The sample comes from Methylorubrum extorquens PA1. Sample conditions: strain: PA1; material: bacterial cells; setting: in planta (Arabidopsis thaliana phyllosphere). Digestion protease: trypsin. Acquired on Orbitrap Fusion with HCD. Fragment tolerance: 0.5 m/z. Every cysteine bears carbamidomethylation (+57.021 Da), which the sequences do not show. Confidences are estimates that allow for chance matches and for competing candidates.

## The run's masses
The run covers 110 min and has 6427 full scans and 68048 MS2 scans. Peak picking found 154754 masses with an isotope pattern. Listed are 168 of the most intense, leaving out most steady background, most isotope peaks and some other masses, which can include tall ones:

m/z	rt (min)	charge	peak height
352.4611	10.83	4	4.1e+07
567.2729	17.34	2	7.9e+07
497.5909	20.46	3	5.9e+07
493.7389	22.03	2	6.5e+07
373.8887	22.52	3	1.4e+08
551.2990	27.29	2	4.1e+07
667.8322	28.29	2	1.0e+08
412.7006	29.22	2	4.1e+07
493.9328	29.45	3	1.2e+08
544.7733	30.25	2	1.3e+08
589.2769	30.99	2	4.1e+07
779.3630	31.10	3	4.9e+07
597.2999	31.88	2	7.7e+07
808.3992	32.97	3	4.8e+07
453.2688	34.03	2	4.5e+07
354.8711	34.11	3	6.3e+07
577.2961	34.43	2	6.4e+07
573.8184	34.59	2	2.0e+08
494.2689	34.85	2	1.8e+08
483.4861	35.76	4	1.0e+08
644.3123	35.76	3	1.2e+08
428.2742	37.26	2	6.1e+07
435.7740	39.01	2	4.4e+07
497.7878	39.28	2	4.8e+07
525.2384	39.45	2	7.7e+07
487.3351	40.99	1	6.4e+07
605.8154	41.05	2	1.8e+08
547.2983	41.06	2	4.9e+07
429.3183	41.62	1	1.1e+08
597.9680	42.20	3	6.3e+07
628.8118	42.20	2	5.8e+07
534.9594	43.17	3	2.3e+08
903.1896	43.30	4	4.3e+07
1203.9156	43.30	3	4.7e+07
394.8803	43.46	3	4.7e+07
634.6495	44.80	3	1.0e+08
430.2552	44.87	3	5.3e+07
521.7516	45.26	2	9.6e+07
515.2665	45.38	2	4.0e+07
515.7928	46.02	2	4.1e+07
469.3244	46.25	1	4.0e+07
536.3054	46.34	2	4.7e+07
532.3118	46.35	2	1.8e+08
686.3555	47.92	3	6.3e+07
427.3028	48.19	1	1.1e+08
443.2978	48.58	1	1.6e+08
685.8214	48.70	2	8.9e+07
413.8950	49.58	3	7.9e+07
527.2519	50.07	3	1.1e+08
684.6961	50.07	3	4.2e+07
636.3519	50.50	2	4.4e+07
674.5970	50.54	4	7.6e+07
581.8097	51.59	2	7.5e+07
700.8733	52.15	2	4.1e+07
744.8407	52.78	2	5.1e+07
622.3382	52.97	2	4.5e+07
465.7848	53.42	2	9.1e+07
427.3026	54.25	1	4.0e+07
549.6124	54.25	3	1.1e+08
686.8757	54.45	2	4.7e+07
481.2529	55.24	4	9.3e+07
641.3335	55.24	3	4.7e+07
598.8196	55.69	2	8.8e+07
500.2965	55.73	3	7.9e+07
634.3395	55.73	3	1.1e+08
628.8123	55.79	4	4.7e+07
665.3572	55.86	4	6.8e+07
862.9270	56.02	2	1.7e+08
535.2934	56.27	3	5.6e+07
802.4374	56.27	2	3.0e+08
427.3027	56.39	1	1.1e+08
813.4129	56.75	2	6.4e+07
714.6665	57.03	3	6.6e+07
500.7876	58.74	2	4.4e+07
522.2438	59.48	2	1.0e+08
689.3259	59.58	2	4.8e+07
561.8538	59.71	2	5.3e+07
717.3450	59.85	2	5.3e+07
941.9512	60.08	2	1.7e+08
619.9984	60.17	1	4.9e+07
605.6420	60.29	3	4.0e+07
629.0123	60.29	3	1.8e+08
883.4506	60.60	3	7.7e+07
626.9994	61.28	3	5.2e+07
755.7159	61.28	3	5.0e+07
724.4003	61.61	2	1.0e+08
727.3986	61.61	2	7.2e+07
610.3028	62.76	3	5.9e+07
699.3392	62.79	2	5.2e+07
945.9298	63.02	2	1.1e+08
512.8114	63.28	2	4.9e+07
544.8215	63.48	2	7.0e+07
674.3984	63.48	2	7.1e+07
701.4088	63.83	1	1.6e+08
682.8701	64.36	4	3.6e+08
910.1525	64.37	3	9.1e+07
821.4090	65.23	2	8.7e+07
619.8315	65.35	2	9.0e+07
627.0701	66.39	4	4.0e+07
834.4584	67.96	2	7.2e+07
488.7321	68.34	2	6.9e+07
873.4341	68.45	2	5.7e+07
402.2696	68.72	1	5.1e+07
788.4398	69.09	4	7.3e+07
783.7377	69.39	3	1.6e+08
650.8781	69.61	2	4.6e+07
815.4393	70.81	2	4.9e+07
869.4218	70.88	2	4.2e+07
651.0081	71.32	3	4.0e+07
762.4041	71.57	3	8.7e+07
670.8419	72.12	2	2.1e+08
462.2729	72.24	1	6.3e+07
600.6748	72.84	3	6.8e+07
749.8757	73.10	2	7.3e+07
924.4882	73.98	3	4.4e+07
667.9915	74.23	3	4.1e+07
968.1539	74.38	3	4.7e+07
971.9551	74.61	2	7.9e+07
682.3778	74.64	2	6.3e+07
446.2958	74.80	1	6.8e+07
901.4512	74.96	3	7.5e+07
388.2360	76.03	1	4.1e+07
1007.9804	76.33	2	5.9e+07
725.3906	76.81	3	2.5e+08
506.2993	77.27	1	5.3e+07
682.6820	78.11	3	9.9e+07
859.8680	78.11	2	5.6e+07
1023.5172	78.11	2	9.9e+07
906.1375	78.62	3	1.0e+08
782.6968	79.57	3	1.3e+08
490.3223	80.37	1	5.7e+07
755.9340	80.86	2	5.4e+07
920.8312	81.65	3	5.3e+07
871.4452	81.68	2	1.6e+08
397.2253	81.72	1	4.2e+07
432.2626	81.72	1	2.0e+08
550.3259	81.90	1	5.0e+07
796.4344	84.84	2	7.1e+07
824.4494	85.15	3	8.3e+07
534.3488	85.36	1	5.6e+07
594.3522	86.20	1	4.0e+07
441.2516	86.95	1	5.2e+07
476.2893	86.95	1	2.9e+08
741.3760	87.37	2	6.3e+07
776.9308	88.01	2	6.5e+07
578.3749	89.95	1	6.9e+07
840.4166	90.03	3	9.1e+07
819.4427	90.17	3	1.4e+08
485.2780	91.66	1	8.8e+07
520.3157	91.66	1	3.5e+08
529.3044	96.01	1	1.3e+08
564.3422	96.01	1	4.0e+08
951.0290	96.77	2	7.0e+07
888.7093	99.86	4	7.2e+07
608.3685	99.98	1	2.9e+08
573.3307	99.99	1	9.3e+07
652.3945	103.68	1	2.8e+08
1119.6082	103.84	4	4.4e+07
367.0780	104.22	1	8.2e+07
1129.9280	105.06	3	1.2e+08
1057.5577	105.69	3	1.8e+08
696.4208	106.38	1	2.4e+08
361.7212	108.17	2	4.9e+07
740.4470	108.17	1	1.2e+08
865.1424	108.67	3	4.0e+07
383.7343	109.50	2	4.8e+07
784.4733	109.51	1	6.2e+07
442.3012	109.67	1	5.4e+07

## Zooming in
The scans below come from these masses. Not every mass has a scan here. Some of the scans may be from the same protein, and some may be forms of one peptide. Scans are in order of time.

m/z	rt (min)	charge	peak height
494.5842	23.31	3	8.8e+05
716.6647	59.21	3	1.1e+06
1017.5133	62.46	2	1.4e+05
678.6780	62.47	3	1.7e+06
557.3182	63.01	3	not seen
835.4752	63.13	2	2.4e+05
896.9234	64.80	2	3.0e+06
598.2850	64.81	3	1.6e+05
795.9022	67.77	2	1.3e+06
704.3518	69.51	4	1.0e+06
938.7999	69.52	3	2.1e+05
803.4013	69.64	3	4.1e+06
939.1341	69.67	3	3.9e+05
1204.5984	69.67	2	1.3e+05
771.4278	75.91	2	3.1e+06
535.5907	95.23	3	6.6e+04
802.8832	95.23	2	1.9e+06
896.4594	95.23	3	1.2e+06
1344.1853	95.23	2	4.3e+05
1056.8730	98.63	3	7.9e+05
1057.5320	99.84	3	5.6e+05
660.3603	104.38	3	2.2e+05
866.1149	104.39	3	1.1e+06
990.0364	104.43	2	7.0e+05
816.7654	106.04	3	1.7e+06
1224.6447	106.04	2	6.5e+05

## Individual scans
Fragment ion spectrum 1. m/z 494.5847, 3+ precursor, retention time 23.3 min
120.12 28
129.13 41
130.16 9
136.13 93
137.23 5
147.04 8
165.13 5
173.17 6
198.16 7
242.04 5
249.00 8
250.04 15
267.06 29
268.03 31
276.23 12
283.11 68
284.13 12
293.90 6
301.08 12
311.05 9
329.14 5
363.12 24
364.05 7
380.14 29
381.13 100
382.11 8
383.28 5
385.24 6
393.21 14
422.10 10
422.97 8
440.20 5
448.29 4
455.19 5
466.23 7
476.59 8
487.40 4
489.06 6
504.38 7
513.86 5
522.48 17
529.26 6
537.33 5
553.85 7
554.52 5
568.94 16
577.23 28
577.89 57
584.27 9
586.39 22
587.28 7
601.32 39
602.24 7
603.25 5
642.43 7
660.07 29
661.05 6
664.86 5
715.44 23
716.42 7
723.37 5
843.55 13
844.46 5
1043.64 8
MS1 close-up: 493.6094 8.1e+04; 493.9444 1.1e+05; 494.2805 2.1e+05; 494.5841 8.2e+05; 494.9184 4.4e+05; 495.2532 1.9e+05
Peak annotations:
  147.04 y1
  276.23 y2
  504.38 y4
  601.32 y5
  301.08 y5^2
  715.44 y6
  843.55 y7
  1043.64 y9
  522.48 y9^2
  586.39 y10^2
  660.07 y11^2
  311.05 b2
  129.13 y1-H2O
  584.27 y5-NH3
  283.11 a2
  422.10 y7^2 or b3-NH3
  120.12 F immonium
  136.13 Y immonium
  602.24 y5 13C
  716.42 y6 13C
  844.46 y7 13C
Call: YFQSLKNPNNEK 0.99

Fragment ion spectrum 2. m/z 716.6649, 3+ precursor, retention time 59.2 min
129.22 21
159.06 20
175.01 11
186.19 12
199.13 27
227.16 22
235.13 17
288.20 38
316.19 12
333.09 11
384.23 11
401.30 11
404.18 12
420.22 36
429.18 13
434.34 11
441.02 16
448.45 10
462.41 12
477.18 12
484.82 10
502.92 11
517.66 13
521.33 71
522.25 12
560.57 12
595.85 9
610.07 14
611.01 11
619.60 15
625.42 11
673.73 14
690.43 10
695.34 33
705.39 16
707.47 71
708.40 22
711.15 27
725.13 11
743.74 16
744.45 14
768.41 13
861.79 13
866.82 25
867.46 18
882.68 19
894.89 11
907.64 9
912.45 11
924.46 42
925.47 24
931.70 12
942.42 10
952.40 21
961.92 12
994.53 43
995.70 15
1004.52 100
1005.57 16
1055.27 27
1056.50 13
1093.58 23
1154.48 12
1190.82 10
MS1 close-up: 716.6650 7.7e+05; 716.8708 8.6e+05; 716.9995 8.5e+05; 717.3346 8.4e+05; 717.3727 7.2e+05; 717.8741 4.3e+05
Peak annotations:
  333.09 y3
  420.22 y4
  521.33 y5
  707.47 y6
  867.46 y7
  434.34 y7^2
  924.46 y8
  1154.48 y10
  227.16 b2
  462.41 b8^2
  994.53 b9
  1093.58 b10
  316.19 y3-NH3
  199.13 a2
  159.06 W immonium
  522.25 y5 13C
  708.40 y6 13C
  925.47 y8 13C
  995.70 b9 13C
Call: LLVNDHCAAVMGCWTSASR 0.99

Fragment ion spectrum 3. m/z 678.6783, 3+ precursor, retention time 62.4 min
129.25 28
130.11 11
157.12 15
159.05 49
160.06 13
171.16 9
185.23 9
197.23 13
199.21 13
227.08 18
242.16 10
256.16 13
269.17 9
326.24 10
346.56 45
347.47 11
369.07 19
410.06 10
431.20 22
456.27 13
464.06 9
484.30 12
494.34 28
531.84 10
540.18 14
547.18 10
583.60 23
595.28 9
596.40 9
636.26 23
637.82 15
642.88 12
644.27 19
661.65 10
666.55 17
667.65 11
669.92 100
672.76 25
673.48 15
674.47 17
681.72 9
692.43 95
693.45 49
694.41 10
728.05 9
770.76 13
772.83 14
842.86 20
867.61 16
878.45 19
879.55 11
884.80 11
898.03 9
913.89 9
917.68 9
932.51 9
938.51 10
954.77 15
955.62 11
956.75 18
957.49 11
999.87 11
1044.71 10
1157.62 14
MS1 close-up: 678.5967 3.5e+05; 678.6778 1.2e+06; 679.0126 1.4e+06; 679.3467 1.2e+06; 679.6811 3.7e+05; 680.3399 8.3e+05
Peak annotations:
  494.34 y4
  595.28 y5
  692.43 y6
  346.56 y6^2
  878.45 y7
  242.16 b2
  171.16 b3^2
  954.77 b9
  129.25 y1-H2O
  674.47 y6-H2O
  672.76 parent-H2O^3
  159.05 W immonium
  693.45 y6 13C
  879.55 y7 13C
  955.62 b9 13C
Call: IKVIQEDGASDWPTFAEK 0.99

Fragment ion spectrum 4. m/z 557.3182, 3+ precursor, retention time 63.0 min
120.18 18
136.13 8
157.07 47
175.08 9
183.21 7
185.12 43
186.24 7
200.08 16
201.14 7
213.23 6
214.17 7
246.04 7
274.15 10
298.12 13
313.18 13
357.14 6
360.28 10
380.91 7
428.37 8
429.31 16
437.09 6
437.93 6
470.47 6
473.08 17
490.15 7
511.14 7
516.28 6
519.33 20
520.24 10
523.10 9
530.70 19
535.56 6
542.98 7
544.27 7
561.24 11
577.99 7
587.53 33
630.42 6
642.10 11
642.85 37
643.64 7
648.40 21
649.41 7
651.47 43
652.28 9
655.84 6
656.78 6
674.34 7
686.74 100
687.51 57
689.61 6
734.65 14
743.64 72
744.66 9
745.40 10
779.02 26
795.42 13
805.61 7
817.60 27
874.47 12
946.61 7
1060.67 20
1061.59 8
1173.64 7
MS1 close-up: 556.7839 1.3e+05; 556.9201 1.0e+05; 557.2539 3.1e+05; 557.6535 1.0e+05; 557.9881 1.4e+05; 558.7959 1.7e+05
Peak annotations:
  360.28 y3
  817.60 y8
  946.61 y9
  1060.67 y10
  530.70 y10^2
  1173.64 y11
  587.53 y11^2
  651.47 y12^2
  743.64 y14^2
  779.02 y15^2
  185.12 b2
  298.12 b3
  655.84 b13^2
  734.65 y14-H2O^2
  157.07 a2
  686.74 y13^2 or y7
  1061.59 y10 13C
Call: LAIAQINEMGGVLGRK 0.99

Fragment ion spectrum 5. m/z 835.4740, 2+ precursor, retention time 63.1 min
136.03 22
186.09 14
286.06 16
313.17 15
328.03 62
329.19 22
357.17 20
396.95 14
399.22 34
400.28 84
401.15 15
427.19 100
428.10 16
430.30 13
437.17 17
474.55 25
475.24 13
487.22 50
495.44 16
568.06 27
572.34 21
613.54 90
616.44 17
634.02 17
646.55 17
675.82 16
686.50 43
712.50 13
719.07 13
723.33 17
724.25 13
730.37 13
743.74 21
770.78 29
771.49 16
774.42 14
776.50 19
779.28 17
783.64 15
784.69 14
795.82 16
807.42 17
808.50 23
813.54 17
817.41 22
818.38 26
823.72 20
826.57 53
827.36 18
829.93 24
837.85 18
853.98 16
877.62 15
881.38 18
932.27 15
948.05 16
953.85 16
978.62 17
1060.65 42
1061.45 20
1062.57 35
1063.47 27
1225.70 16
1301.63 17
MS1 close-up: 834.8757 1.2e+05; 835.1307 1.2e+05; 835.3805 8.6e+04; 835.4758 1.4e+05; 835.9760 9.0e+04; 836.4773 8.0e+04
The same neutral mass as scan 4, in a different charge state and at about the same time. The peaks in common include that scan's y8, y10, y14^2 and y15^2.
Peak annotations:
  572.34 y5
  686.50 y7
  817.41 y8
  1060.65 y10
  1301.63 y12
  743.74 y14^2
  779.28 y15^2
  826.57 parent-H2O^2
Call: LAIAQINEMGGVLGRK 0.90

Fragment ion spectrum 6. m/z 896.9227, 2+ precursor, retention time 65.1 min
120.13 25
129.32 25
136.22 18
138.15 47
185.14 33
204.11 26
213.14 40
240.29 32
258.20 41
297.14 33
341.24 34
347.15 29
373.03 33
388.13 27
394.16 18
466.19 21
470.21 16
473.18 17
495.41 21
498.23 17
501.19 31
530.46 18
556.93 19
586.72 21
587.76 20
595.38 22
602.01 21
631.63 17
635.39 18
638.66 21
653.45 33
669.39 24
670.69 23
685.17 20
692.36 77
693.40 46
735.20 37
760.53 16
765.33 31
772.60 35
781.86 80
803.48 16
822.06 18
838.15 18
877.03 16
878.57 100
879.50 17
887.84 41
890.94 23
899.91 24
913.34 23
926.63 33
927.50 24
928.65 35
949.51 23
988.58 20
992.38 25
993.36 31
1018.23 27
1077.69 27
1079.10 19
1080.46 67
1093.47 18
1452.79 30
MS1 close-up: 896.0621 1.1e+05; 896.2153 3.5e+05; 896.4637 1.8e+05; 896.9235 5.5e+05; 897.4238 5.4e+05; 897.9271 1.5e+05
Relative to scan 3, this peptide measures about 241.18 Da lighter. Shared peaks include that scan's y5, y6 and y7.
Peak annotations:
  347.15 y3
  595.38 y5
  692.36 y6
  878.57 y7
  993.36 y8
  1080.46 y9
  213.14 b2
  341.24 b3
  470.21 b4
  185.14 a2
  887.84 parent-H2O^2
  120.13 F immonium
  879.50 y7 13C
Call: VIQEDGASDWPTFAEK 0.99

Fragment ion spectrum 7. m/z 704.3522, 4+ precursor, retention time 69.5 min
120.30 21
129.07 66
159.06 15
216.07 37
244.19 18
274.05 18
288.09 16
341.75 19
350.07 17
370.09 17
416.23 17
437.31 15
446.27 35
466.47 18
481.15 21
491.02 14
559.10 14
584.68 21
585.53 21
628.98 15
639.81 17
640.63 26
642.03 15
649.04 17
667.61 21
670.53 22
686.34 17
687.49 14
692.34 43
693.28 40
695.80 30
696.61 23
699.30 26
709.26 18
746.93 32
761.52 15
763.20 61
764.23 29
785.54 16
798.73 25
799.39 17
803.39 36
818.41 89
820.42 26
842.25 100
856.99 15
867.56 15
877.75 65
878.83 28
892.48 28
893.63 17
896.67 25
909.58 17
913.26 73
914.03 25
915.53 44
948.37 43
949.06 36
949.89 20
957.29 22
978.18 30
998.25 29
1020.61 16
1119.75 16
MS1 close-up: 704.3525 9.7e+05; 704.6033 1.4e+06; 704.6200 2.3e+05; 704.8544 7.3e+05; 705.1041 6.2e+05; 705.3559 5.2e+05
Peak annotations:
  692.34 y6
  892.48 y8
  1020.61 y9
  649.04 y11^2
  798.73 y14^2
  842.25 y15^2
  877.75 y16^2
  913.26 y17^2
  948.37 y18^2
  998.25 y19^2
  1119.75 y21^2
  746.93 y21^3
  818.41 y23^3
  915.53 y26^3
  129.07 b2
  216.07 b3
  820.42 b8
  763.20 y13^2 or y7
  893.63 y8 13C
Call: AGSFDVDKVAAASADIEFKEAPEGYVK 0.99

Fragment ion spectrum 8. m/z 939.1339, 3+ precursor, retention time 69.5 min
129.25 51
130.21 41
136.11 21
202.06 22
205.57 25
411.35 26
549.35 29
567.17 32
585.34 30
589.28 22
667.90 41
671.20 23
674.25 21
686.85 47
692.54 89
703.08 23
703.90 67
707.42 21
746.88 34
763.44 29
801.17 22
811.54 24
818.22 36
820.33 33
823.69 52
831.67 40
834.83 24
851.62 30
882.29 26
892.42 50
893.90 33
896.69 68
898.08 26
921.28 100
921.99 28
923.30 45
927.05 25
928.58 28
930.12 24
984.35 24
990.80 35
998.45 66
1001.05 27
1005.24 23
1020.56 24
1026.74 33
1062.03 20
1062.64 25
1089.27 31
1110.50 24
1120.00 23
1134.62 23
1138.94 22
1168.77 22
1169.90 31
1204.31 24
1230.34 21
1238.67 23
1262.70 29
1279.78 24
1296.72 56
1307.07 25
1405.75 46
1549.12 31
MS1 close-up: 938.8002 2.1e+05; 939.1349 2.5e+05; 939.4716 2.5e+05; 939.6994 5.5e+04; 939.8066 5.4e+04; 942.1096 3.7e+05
Peak annotations:
  205.57 y3^2
  692.54 y6
  763.44 y7
  892.42 y8
  1020.56 y9
  1296.72 y11
  998.45 y19^2
  1120.00 y21^2
  746.88 y21^3
  818.22 y23^3
  820.33 b8
  990.80 b10
  567.17 b12^2
  1405.75 b15
  898.08 b18^2
  1026.74 b20^2
  1279.78 y11-NH3
  549.35 a6
  129.25 b2 or y1-H2O
  1062.03 y20^2 or b21^2
  1110.50 b22^2 or y21-H2O^2
  136.11 Y immonium
Call: AGSFDVDKVAAASADIEFKEAPEGYVK isolated at M+1 0.99

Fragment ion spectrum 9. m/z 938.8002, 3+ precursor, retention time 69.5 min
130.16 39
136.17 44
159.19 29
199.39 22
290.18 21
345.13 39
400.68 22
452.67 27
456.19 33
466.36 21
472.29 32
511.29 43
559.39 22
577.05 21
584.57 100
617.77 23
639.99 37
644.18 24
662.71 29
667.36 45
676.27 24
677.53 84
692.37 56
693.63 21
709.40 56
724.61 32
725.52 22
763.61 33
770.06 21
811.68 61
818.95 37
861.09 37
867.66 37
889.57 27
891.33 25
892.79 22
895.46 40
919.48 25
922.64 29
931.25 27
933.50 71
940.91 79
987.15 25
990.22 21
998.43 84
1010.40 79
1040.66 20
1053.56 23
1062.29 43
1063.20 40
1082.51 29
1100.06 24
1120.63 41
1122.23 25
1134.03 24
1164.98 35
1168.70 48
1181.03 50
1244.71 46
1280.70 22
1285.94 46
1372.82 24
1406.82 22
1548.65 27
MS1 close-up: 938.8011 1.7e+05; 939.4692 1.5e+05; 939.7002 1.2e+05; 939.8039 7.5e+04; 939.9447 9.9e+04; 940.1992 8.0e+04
Peak annotations:
  466.36 y4
  692.37 y6
  584.57 y10^2
  998.43 y19^2
  919.48 b9
  345.13 b4-H2O
  559.39 b6-H2O
  1062.29 y20^2 or b21^2
  136.17 Y immonium
Call: AGSFDVDKVAAASADIEFKEAPEGYVK 0.90

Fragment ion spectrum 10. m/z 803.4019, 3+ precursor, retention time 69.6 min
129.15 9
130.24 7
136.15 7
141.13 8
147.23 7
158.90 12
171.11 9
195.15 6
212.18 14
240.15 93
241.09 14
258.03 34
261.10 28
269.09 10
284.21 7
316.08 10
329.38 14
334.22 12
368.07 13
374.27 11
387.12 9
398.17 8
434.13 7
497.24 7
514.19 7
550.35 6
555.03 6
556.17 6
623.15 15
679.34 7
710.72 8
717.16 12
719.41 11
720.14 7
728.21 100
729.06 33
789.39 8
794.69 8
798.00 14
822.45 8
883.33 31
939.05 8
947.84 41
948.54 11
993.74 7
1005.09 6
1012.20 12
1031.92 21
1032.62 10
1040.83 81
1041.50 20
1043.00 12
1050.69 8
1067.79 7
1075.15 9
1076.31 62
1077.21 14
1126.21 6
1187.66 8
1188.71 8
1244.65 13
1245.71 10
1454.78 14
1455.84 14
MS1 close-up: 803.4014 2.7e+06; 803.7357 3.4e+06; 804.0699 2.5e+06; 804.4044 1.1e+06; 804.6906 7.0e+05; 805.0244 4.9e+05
Peak annotations:
  147.23 y1
  261.10 y2
  374.27 y3
  1050.69 y9
  1187.66 y10
  1244.65 y11
  623.15 y11^2
  679.34 y12^2
  1454.78 y13
  728.21 y13^2
  883.33 y15^2
  947.84 y16^2
  1012.20 y17^2
  1040.83 y18^2
  1076.31 y19^2
  158.90 b2
  258.03 b3
  794.69 b15^2
  129.15 y1-H2O
  1032.62 y9-H2O
  141.13 b2-H2O
  240.15 b3-H2O
  368.07 b5-H2O
  497.24 b6-H2O
  789.39 b8-H2O
  136.15 Y immonium
  1245.71 y11 13C
  1455.84 y13 13C
Call: GTVAGEEYFPLGHTQFNSVINK 0.99

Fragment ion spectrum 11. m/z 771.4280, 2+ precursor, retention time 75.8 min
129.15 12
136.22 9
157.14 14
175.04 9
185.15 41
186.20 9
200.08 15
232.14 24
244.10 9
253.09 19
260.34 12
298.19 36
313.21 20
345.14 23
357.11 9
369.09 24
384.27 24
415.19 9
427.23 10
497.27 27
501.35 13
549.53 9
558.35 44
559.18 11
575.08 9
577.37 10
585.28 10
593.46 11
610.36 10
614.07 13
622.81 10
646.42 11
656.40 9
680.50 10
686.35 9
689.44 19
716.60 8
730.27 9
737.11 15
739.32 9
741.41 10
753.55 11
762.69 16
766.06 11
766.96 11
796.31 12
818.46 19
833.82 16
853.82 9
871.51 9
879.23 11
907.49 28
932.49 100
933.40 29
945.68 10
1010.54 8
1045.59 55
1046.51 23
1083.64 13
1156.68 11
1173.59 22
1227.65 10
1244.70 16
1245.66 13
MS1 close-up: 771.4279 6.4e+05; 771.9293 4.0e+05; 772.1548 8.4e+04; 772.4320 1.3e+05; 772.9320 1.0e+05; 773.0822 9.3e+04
Against scan 4, this peptide measures about 128.09 Da lighter. Recurring here: scan 4's b2 and b3. Moved by the same mass: scan 4's y3 to 232.14 (y2 here), y8 to 689.44 (y7 here), y9 to 818.46 (y8 here), y10 to 932.49 (y9 here), y11 to 1045.59 (y10 here).
Peak annotations:
  175.04 y1
  232.14 y2
  501.35 y5
  558.35 y6
  689.44 y7
  818.46 y8
  932.49 y9
  1045.59 y10
  1173.59 y11
  1244.70 y12
  622.81 y12^2
  185.15 b2
  298.19 b3
  497.27 b5
  610.36 b6
  1227.65 y12-NH3
  593.46 b6-NH3
  157.14 a2 or y1-H2O
  345.14 y3 or y7^2
  762.69 parent-H2O^2
  559.18 y6 13C
  933.40 y9 13C
  1046.51 y10 13C
  1245.66 y12 13C
Call: LAIAQINEMGGVLGR 0.99

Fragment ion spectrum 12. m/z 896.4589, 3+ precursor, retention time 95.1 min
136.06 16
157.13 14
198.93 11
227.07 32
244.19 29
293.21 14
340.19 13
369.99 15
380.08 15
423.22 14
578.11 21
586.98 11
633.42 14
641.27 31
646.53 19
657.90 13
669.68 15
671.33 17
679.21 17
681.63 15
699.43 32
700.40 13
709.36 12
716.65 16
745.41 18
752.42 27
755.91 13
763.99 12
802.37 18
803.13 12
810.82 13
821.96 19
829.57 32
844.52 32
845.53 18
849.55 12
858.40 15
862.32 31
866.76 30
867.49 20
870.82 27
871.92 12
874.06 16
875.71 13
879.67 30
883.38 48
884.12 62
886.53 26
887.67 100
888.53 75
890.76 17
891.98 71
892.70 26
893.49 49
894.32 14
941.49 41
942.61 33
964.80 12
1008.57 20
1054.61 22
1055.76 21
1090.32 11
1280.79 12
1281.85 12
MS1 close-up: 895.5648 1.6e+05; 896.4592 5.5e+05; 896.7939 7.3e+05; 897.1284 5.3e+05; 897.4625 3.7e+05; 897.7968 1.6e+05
Peak annotations:
  244.19 y2
  699.43 y6
  941.49 y8
  1054.61 y9
  1280.79 y11
  879.67 y15^2
  874.06 b16^2
  157.13 a2
  890.76 parent-H2O^3
  136.06 Y immonium
  700.40 y6 13C
Call: ALPSGQFEVVYESPELIEPNPFPK 0.90

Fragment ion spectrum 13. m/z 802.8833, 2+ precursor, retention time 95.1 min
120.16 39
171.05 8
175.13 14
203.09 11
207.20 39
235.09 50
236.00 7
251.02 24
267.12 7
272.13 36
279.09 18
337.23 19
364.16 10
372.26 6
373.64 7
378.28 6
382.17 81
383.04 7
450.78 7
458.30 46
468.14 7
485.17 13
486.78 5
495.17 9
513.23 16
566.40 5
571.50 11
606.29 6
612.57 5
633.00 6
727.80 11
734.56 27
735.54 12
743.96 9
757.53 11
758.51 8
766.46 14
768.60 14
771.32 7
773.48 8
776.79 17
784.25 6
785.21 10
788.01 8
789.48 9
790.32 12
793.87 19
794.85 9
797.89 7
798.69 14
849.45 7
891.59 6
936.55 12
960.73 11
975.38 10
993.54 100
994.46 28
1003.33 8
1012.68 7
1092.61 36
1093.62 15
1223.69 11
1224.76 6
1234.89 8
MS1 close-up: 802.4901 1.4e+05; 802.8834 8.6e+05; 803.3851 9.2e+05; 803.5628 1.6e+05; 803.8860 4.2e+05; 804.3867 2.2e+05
Peak annotations:
  175.13 y1
  272.13 y2
  458.30 y3
  571.50 y4
  734.56 y5
  849.45 y6
  936.55 y7
  993.54 y8
  1092.61 y9
  1223.69 y10
  612.57 y10^2
  235.09 b2
  382.17 b3
  513.23 b4
  364.16 b3-H2O
  495.17 b4-H2O
  207.20 a2
  485.17 a4
  793.87 parent-H2O^2
  120.16 F immonium
  383.04 b3 13C
  735.54 y5 13C
  994.46 y8 13C
  1093.62 y9 13C
  1224.76 y10 13C
Call: SFFMVGSDYIWPR 0.99

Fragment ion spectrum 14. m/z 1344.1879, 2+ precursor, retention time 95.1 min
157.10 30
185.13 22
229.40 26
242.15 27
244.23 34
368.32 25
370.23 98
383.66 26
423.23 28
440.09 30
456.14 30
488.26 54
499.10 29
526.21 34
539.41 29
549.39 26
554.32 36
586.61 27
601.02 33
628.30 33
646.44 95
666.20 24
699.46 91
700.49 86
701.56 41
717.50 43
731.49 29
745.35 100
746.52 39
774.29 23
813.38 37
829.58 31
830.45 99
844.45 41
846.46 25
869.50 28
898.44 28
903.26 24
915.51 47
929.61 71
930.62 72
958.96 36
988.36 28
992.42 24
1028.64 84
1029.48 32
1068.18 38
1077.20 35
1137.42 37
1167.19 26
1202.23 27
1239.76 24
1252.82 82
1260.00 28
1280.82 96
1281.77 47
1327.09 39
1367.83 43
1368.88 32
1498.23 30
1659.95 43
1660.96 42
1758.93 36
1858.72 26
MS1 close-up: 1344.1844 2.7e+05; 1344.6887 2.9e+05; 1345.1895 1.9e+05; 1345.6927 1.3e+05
Same neutral mass as scan 12, in a different charge state and at about the same time. The peaks in common include that scan's y2, y6 and y11.
Peak annotations:
  244.23 y2
  488.26 y4
  699.46 y6
  1280.82 y11
  1367.83 y12
  1659.95 y14
  1758.93 y15
  185.13 b2
  554.32 b6
  830.45 b8
  929.61 b9
  1028.64 b10
  157.10 a2
  1029.48 b10 13C
  1281.77 y11 13C
  1368.88 y12 13C
  1660.96 y14 13C
Call: ALPSGQFEVVYESPELIEPNPFPK 0.90

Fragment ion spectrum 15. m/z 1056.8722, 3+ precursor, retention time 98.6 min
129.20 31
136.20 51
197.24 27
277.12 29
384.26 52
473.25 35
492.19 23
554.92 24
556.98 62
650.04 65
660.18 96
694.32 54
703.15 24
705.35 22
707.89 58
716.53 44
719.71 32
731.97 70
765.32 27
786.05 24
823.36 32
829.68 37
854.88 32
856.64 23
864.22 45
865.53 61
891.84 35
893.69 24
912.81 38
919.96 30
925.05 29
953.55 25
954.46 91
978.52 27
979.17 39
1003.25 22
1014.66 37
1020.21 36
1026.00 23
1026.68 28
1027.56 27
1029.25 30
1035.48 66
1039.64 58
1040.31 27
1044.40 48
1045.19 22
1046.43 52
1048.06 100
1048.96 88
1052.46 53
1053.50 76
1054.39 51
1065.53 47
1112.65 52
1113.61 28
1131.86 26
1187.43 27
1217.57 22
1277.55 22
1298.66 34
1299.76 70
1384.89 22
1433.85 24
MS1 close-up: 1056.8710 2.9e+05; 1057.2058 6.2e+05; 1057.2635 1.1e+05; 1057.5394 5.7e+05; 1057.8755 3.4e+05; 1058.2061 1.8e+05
Peak annotations:
  953.55 y8
  1298.66 y11
  650.04 y11^2
  954.46 y16^2
  384.26 b4
  856.64 b8
  660.18 b12^2
  716.53 b13^2
  854.88 b15^2
  1035.48 b18^2
  129.20 y1-H2O
  1026.00 b18-H2O^2
  136.20 Y immonium
Call: KAALPVFEQYNGLLYYPTFYEGLEQSK 0.90

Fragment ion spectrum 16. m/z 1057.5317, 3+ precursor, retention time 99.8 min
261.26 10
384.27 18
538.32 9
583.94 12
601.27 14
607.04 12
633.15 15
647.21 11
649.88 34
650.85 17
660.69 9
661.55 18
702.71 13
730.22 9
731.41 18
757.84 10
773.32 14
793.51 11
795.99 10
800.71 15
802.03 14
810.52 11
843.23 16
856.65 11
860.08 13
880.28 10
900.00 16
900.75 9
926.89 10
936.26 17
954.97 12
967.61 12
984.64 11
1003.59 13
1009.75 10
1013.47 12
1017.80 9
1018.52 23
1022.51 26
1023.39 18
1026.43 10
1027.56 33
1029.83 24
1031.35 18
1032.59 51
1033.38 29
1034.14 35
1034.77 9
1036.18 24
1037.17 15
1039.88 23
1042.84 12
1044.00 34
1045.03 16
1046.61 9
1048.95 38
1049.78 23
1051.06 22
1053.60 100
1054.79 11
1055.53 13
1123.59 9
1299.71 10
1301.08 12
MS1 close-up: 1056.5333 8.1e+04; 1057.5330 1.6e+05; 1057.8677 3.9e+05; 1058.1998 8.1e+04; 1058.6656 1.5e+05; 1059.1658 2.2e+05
Peak annotations: no assignments
Call: unassigned

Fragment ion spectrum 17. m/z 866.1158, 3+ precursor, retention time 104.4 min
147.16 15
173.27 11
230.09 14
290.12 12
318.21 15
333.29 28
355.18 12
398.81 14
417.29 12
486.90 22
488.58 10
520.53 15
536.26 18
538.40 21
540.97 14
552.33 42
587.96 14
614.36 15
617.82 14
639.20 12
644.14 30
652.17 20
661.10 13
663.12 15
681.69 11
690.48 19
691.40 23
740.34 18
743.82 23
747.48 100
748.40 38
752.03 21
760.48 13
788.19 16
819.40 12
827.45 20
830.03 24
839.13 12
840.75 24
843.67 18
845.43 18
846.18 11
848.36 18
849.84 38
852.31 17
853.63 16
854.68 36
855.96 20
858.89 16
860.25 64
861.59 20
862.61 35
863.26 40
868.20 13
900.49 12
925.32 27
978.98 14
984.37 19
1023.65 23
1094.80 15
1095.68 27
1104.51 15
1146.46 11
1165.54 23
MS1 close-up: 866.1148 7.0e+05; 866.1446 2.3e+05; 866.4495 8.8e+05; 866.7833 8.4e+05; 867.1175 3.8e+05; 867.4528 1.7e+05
Peak annotations:
  147.16 y1
  333.29 y2
  690.48 y5
  747.48 y6
  1023.65 y8
  1094.80 y9
  318.21 b2
  552.33 b10^2
  752.03 b14^2
  290.12 a2
  691.40 a6
  860.25 parent-H2O^3
  748.40 y6 13C
Call: MWGDKTVIGDVTQAAYLGPFLWK 0.99

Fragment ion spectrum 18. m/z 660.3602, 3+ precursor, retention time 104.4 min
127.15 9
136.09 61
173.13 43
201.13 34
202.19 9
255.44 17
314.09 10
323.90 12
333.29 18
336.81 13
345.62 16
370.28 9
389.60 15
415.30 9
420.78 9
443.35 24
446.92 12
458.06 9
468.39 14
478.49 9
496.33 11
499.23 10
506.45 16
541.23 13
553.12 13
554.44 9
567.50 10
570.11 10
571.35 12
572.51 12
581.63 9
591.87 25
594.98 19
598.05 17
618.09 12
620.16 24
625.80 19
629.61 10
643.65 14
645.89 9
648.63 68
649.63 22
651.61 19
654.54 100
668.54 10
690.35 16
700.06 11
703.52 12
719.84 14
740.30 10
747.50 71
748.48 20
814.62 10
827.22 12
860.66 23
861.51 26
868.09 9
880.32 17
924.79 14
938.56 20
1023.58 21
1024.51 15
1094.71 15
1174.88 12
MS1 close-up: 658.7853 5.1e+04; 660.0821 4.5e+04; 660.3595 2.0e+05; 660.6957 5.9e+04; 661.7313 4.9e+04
Against scan 17, the neutral mass is about 617.27 Da lighter. The peaks in common include that scan's y2, y5, y6, y8 and y9. Shifted by that mass, divided by the ion's charge: scan 17's b14^2 to 443.35 (b9^2 here).
Peak annotations:
  333.29 y2
  690.35 y5
  747.50 y6
  860.66 y7
  1023.58 y8
  1094.71 y9
  201.13 b2
  814.62 b8
  443.35 b9^2
  938.56 b10-H2O
  173.13 a2
  654.54 parent-H2O^3
  136.09 Y immonium
  748.48 y6 13C
  1024.51 y8 13C
Call: TVIGDVTQAAYLGPFLWK 0.99

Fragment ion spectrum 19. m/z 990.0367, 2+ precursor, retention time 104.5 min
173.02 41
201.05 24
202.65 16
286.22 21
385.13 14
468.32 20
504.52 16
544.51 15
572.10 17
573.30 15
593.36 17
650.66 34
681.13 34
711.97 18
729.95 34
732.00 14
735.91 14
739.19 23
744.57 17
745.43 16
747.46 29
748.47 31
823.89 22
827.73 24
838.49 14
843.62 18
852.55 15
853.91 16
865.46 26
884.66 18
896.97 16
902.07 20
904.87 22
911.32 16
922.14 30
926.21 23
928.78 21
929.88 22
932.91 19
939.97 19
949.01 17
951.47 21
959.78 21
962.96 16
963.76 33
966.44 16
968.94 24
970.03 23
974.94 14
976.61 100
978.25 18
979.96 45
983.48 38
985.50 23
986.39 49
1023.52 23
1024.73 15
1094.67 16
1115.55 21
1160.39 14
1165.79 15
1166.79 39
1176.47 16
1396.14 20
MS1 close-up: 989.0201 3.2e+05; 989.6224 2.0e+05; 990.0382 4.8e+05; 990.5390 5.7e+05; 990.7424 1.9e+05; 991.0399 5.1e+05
Same neutral mass as scan 18, at another charge and at about the same time. Recurring here: scan 18's b2, y6, y8 and y9.
Peak annotations:
  593.36 y4
  747.46 y6
  1023.52 y8
  1094.67 y9
  1165.79 y10
  201.05 b2
  468.32 b5-H2O
  173.02 a2
  286.22 a3
Call: TVIGDVTQAAYLGPFLWK 0.90

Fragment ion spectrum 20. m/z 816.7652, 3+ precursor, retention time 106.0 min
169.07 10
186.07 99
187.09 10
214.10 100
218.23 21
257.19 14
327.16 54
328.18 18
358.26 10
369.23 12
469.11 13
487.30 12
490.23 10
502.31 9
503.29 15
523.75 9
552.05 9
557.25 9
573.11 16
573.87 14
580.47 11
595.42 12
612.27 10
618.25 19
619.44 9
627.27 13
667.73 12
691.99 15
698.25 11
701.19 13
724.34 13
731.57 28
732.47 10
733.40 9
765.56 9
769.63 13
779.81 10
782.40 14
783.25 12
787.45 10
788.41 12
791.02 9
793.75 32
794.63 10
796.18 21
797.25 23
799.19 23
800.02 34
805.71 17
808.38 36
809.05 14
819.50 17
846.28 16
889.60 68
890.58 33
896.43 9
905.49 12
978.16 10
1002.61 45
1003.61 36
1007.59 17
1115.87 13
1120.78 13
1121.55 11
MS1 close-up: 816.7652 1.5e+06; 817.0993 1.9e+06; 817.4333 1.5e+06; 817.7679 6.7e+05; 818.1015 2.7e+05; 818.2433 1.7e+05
Peak annotations:
  218.23 y2
  503.29 y4
  618.25 y5
  731.57 y6
  889.60 y8
  1002.61 y9
  214.10 b2
  327.16 b3
  490.23 b4
  905.49 b8
  667.73 b12^2
  186.07 a2
  619.44 y5 13C
  732.47 y6 13C
  890.58 y8 13C
  1003.61 y9 13C
Call: NVIYTGQEATQQILASLDWVAK 0.99

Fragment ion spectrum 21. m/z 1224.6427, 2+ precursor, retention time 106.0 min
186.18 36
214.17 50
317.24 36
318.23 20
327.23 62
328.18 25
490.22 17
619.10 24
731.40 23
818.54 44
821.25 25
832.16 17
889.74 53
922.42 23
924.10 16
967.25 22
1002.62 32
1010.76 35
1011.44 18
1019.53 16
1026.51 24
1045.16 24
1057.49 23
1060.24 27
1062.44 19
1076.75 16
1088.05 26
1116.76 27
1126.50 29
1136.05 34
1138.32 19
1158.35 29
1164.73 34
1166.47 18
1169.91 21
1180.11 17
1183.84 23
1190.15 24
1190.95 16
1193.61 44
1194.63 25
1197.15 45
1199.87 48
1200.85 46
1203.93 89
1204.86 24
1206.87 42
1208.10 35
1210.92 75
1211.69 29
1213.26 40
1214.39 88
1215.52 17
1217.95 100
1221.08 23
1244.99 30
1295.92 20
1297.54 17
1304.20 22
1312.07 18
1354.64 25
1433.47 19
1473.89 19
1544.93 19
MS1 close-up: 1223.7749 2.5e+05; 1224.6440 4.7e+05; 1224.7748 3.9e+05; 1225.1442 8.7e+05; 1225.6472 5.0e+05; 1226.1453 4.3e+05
Same neutral mass as scan 20, at another charge and at about the same time. Recurring here: that scan's b2, b3, b4, y6 and y9.
Peak annotations:
  317.24 y3
  731.40 y6
  818.54 y7
  1002.62 y9
  214.17 b2
  327.23 b3
  490.22 b4
  186.18 a2
Call: NVIYTGQEATQQILASLDWVAK 0.90

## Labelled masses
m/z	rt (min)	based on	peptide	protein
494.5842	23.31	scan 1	YFQSLKNPNNEK	ABC transporter, periplasmic protein putative short-chain amide transporter (A0A1S1P4J1)
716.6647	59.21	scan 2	LLVNDHCAAVMGCWTSASR	ABC transporter, periplasmic protein putative short-chain amide transporter (A0A1S1P4J1)
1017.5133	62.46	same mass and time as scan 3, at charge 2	IKVIQEDGASDWPTFAEK	ABC transporter, periplasmic protein putative short-chain amide transporter (A0A1S1P4J1)
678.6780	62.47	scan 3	IKVIQEDGASDWPTFAEK	ABC transporter, periplasmic protein putative short-chain amide transporter (A0A1S1P4J1)
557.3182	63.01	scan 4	LAIAQINEMGGVLGRK	ABC transporter, periplasmic protein putative short-chain amide transporter (A0A1S1P4J1)
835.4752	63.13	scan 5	LAIAQINEMGGVLGRK	ABC transporter, periplasmic protein putative short-chain amide transporter (A0A1S1P4J1)
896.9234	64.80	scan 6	VIQEDGASDWPTFAEK	ABC transporter, periplasmic protein putative short-chain amide transporter (A0A1S1P4J1)
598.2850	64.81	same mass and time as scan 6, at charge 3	VIQEDGASDWPTFAEK	ABC transporter, periplasmic protein putative short-chain amide transporter (A0A1S1P4J1)
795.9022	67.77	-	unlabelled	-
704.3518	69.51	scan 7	AGSFDVDKVAAASADIEFKEAPEGYVK	ABC transporter, periplasmic protein putative short-chain amide transporter (A0A1S1P4J1)
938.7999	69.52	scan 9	AGSFDVDKVAAASADIEFKEAPEGYVK	ABC transporter, periplasmic protein putative short-chain amide transporter (A0A1S1P4J1)
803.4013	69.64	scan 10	GTVAGEEYFPLGHTQFNSVINK	ABC transporter, periplasmic protein putative short-chain amide transporter (A0A1S1P4J1)
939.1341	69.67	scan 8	AGSFDVDKVAAASADIEFKEAPEGYVK isolated at M+1	ABC transporter, periplasmic protein putative short-chain amide transporter (A0A1S1P4J1)
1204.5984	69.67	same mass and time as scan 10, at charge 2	GTVAGEEYFPLGHTQFNSVINK	ABC transporter, periplasmic protein putative short-chain amide transporter (A0A1S1P4J1)
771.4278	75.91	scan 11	LAIAQINEMGGVLGR	ABC transporter, periplasmic protein putative short-chain amide transporter (A0A1S1P4J1)
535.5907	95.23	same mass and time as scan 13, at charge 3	SFFMVGSDYIWPR	ABC transporter, periplasmic protein putative short-chain amide transporter (A0A1S1P4J1)
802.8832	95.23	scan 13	SFFMVGSDYIWPR	ABC transporter, periplasmic protein putative short-chain amide transporter (A0A1S1P4J1)
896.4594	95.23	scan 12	ALPSGQFEVVYESPELIEPNPFPK	ABC transporter, periplasmic protein putative short-chain amide transporter (A0A1S1P4J1)
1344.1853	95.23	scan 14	ALPSGQFEVVYESPELIEPNPFPK	ABC transporter, periplasmic protein putative short-chain amide transporter (A0A1S1P4J1)
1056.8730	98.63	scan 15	KAALPVFEQYNGLLYYPTFYEGLEQSK	ABC transporter, periplasmic protein putative short-chain amide transporter (A0A1S1P4J1)
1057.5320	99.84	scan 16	unlabelled	-
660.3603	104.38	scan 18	TVIGDVTQAAYLGPFLWK	ABC transporter, periplasmic protein putative short-chain amide transporter (A0A1S1P4J1)
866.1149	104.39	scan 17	MWGDKTVIGDVTQAAYLGPFLWK	ABC transporter, periplasmic protein putative short-chain amide transporter (A0A1S1P4J1)
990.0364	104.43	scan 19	TVIGDVTQAAYLGPFLWK	ABC transporter, periplasmic protein putative short-chain amide transporter (A0A1S1P4J1)
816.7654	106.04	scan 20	NVIYTGQEATQQILASLDWVAK	ABC transporter, periplasmic protein putative short-chain amide transporter (A0A1S1P4J1)
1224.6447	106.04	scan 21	NVIYTGQEATQQILASLDWVAK	ABC transporter, periplasmic protein putative short-chain amide transporter (A0A1S1P4J1)

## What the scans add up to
- Scans 1, 2, 3, 4, 5, 6, 7, 8, 9, 10, 11, 12, 13, 14, 15, 17, 18, 19, 20 and 21: 14 peptides of ABC transporter, periplasmic protein putative short-chain amide transporter (BK022_14000, A0A1S1P4J1, Methylorubrum extorquens). These scans cover residues 79-112, 116-183, 189-201, 217-238, 302-313, 321-343, 349-375 and 391-414 of its 417 residues.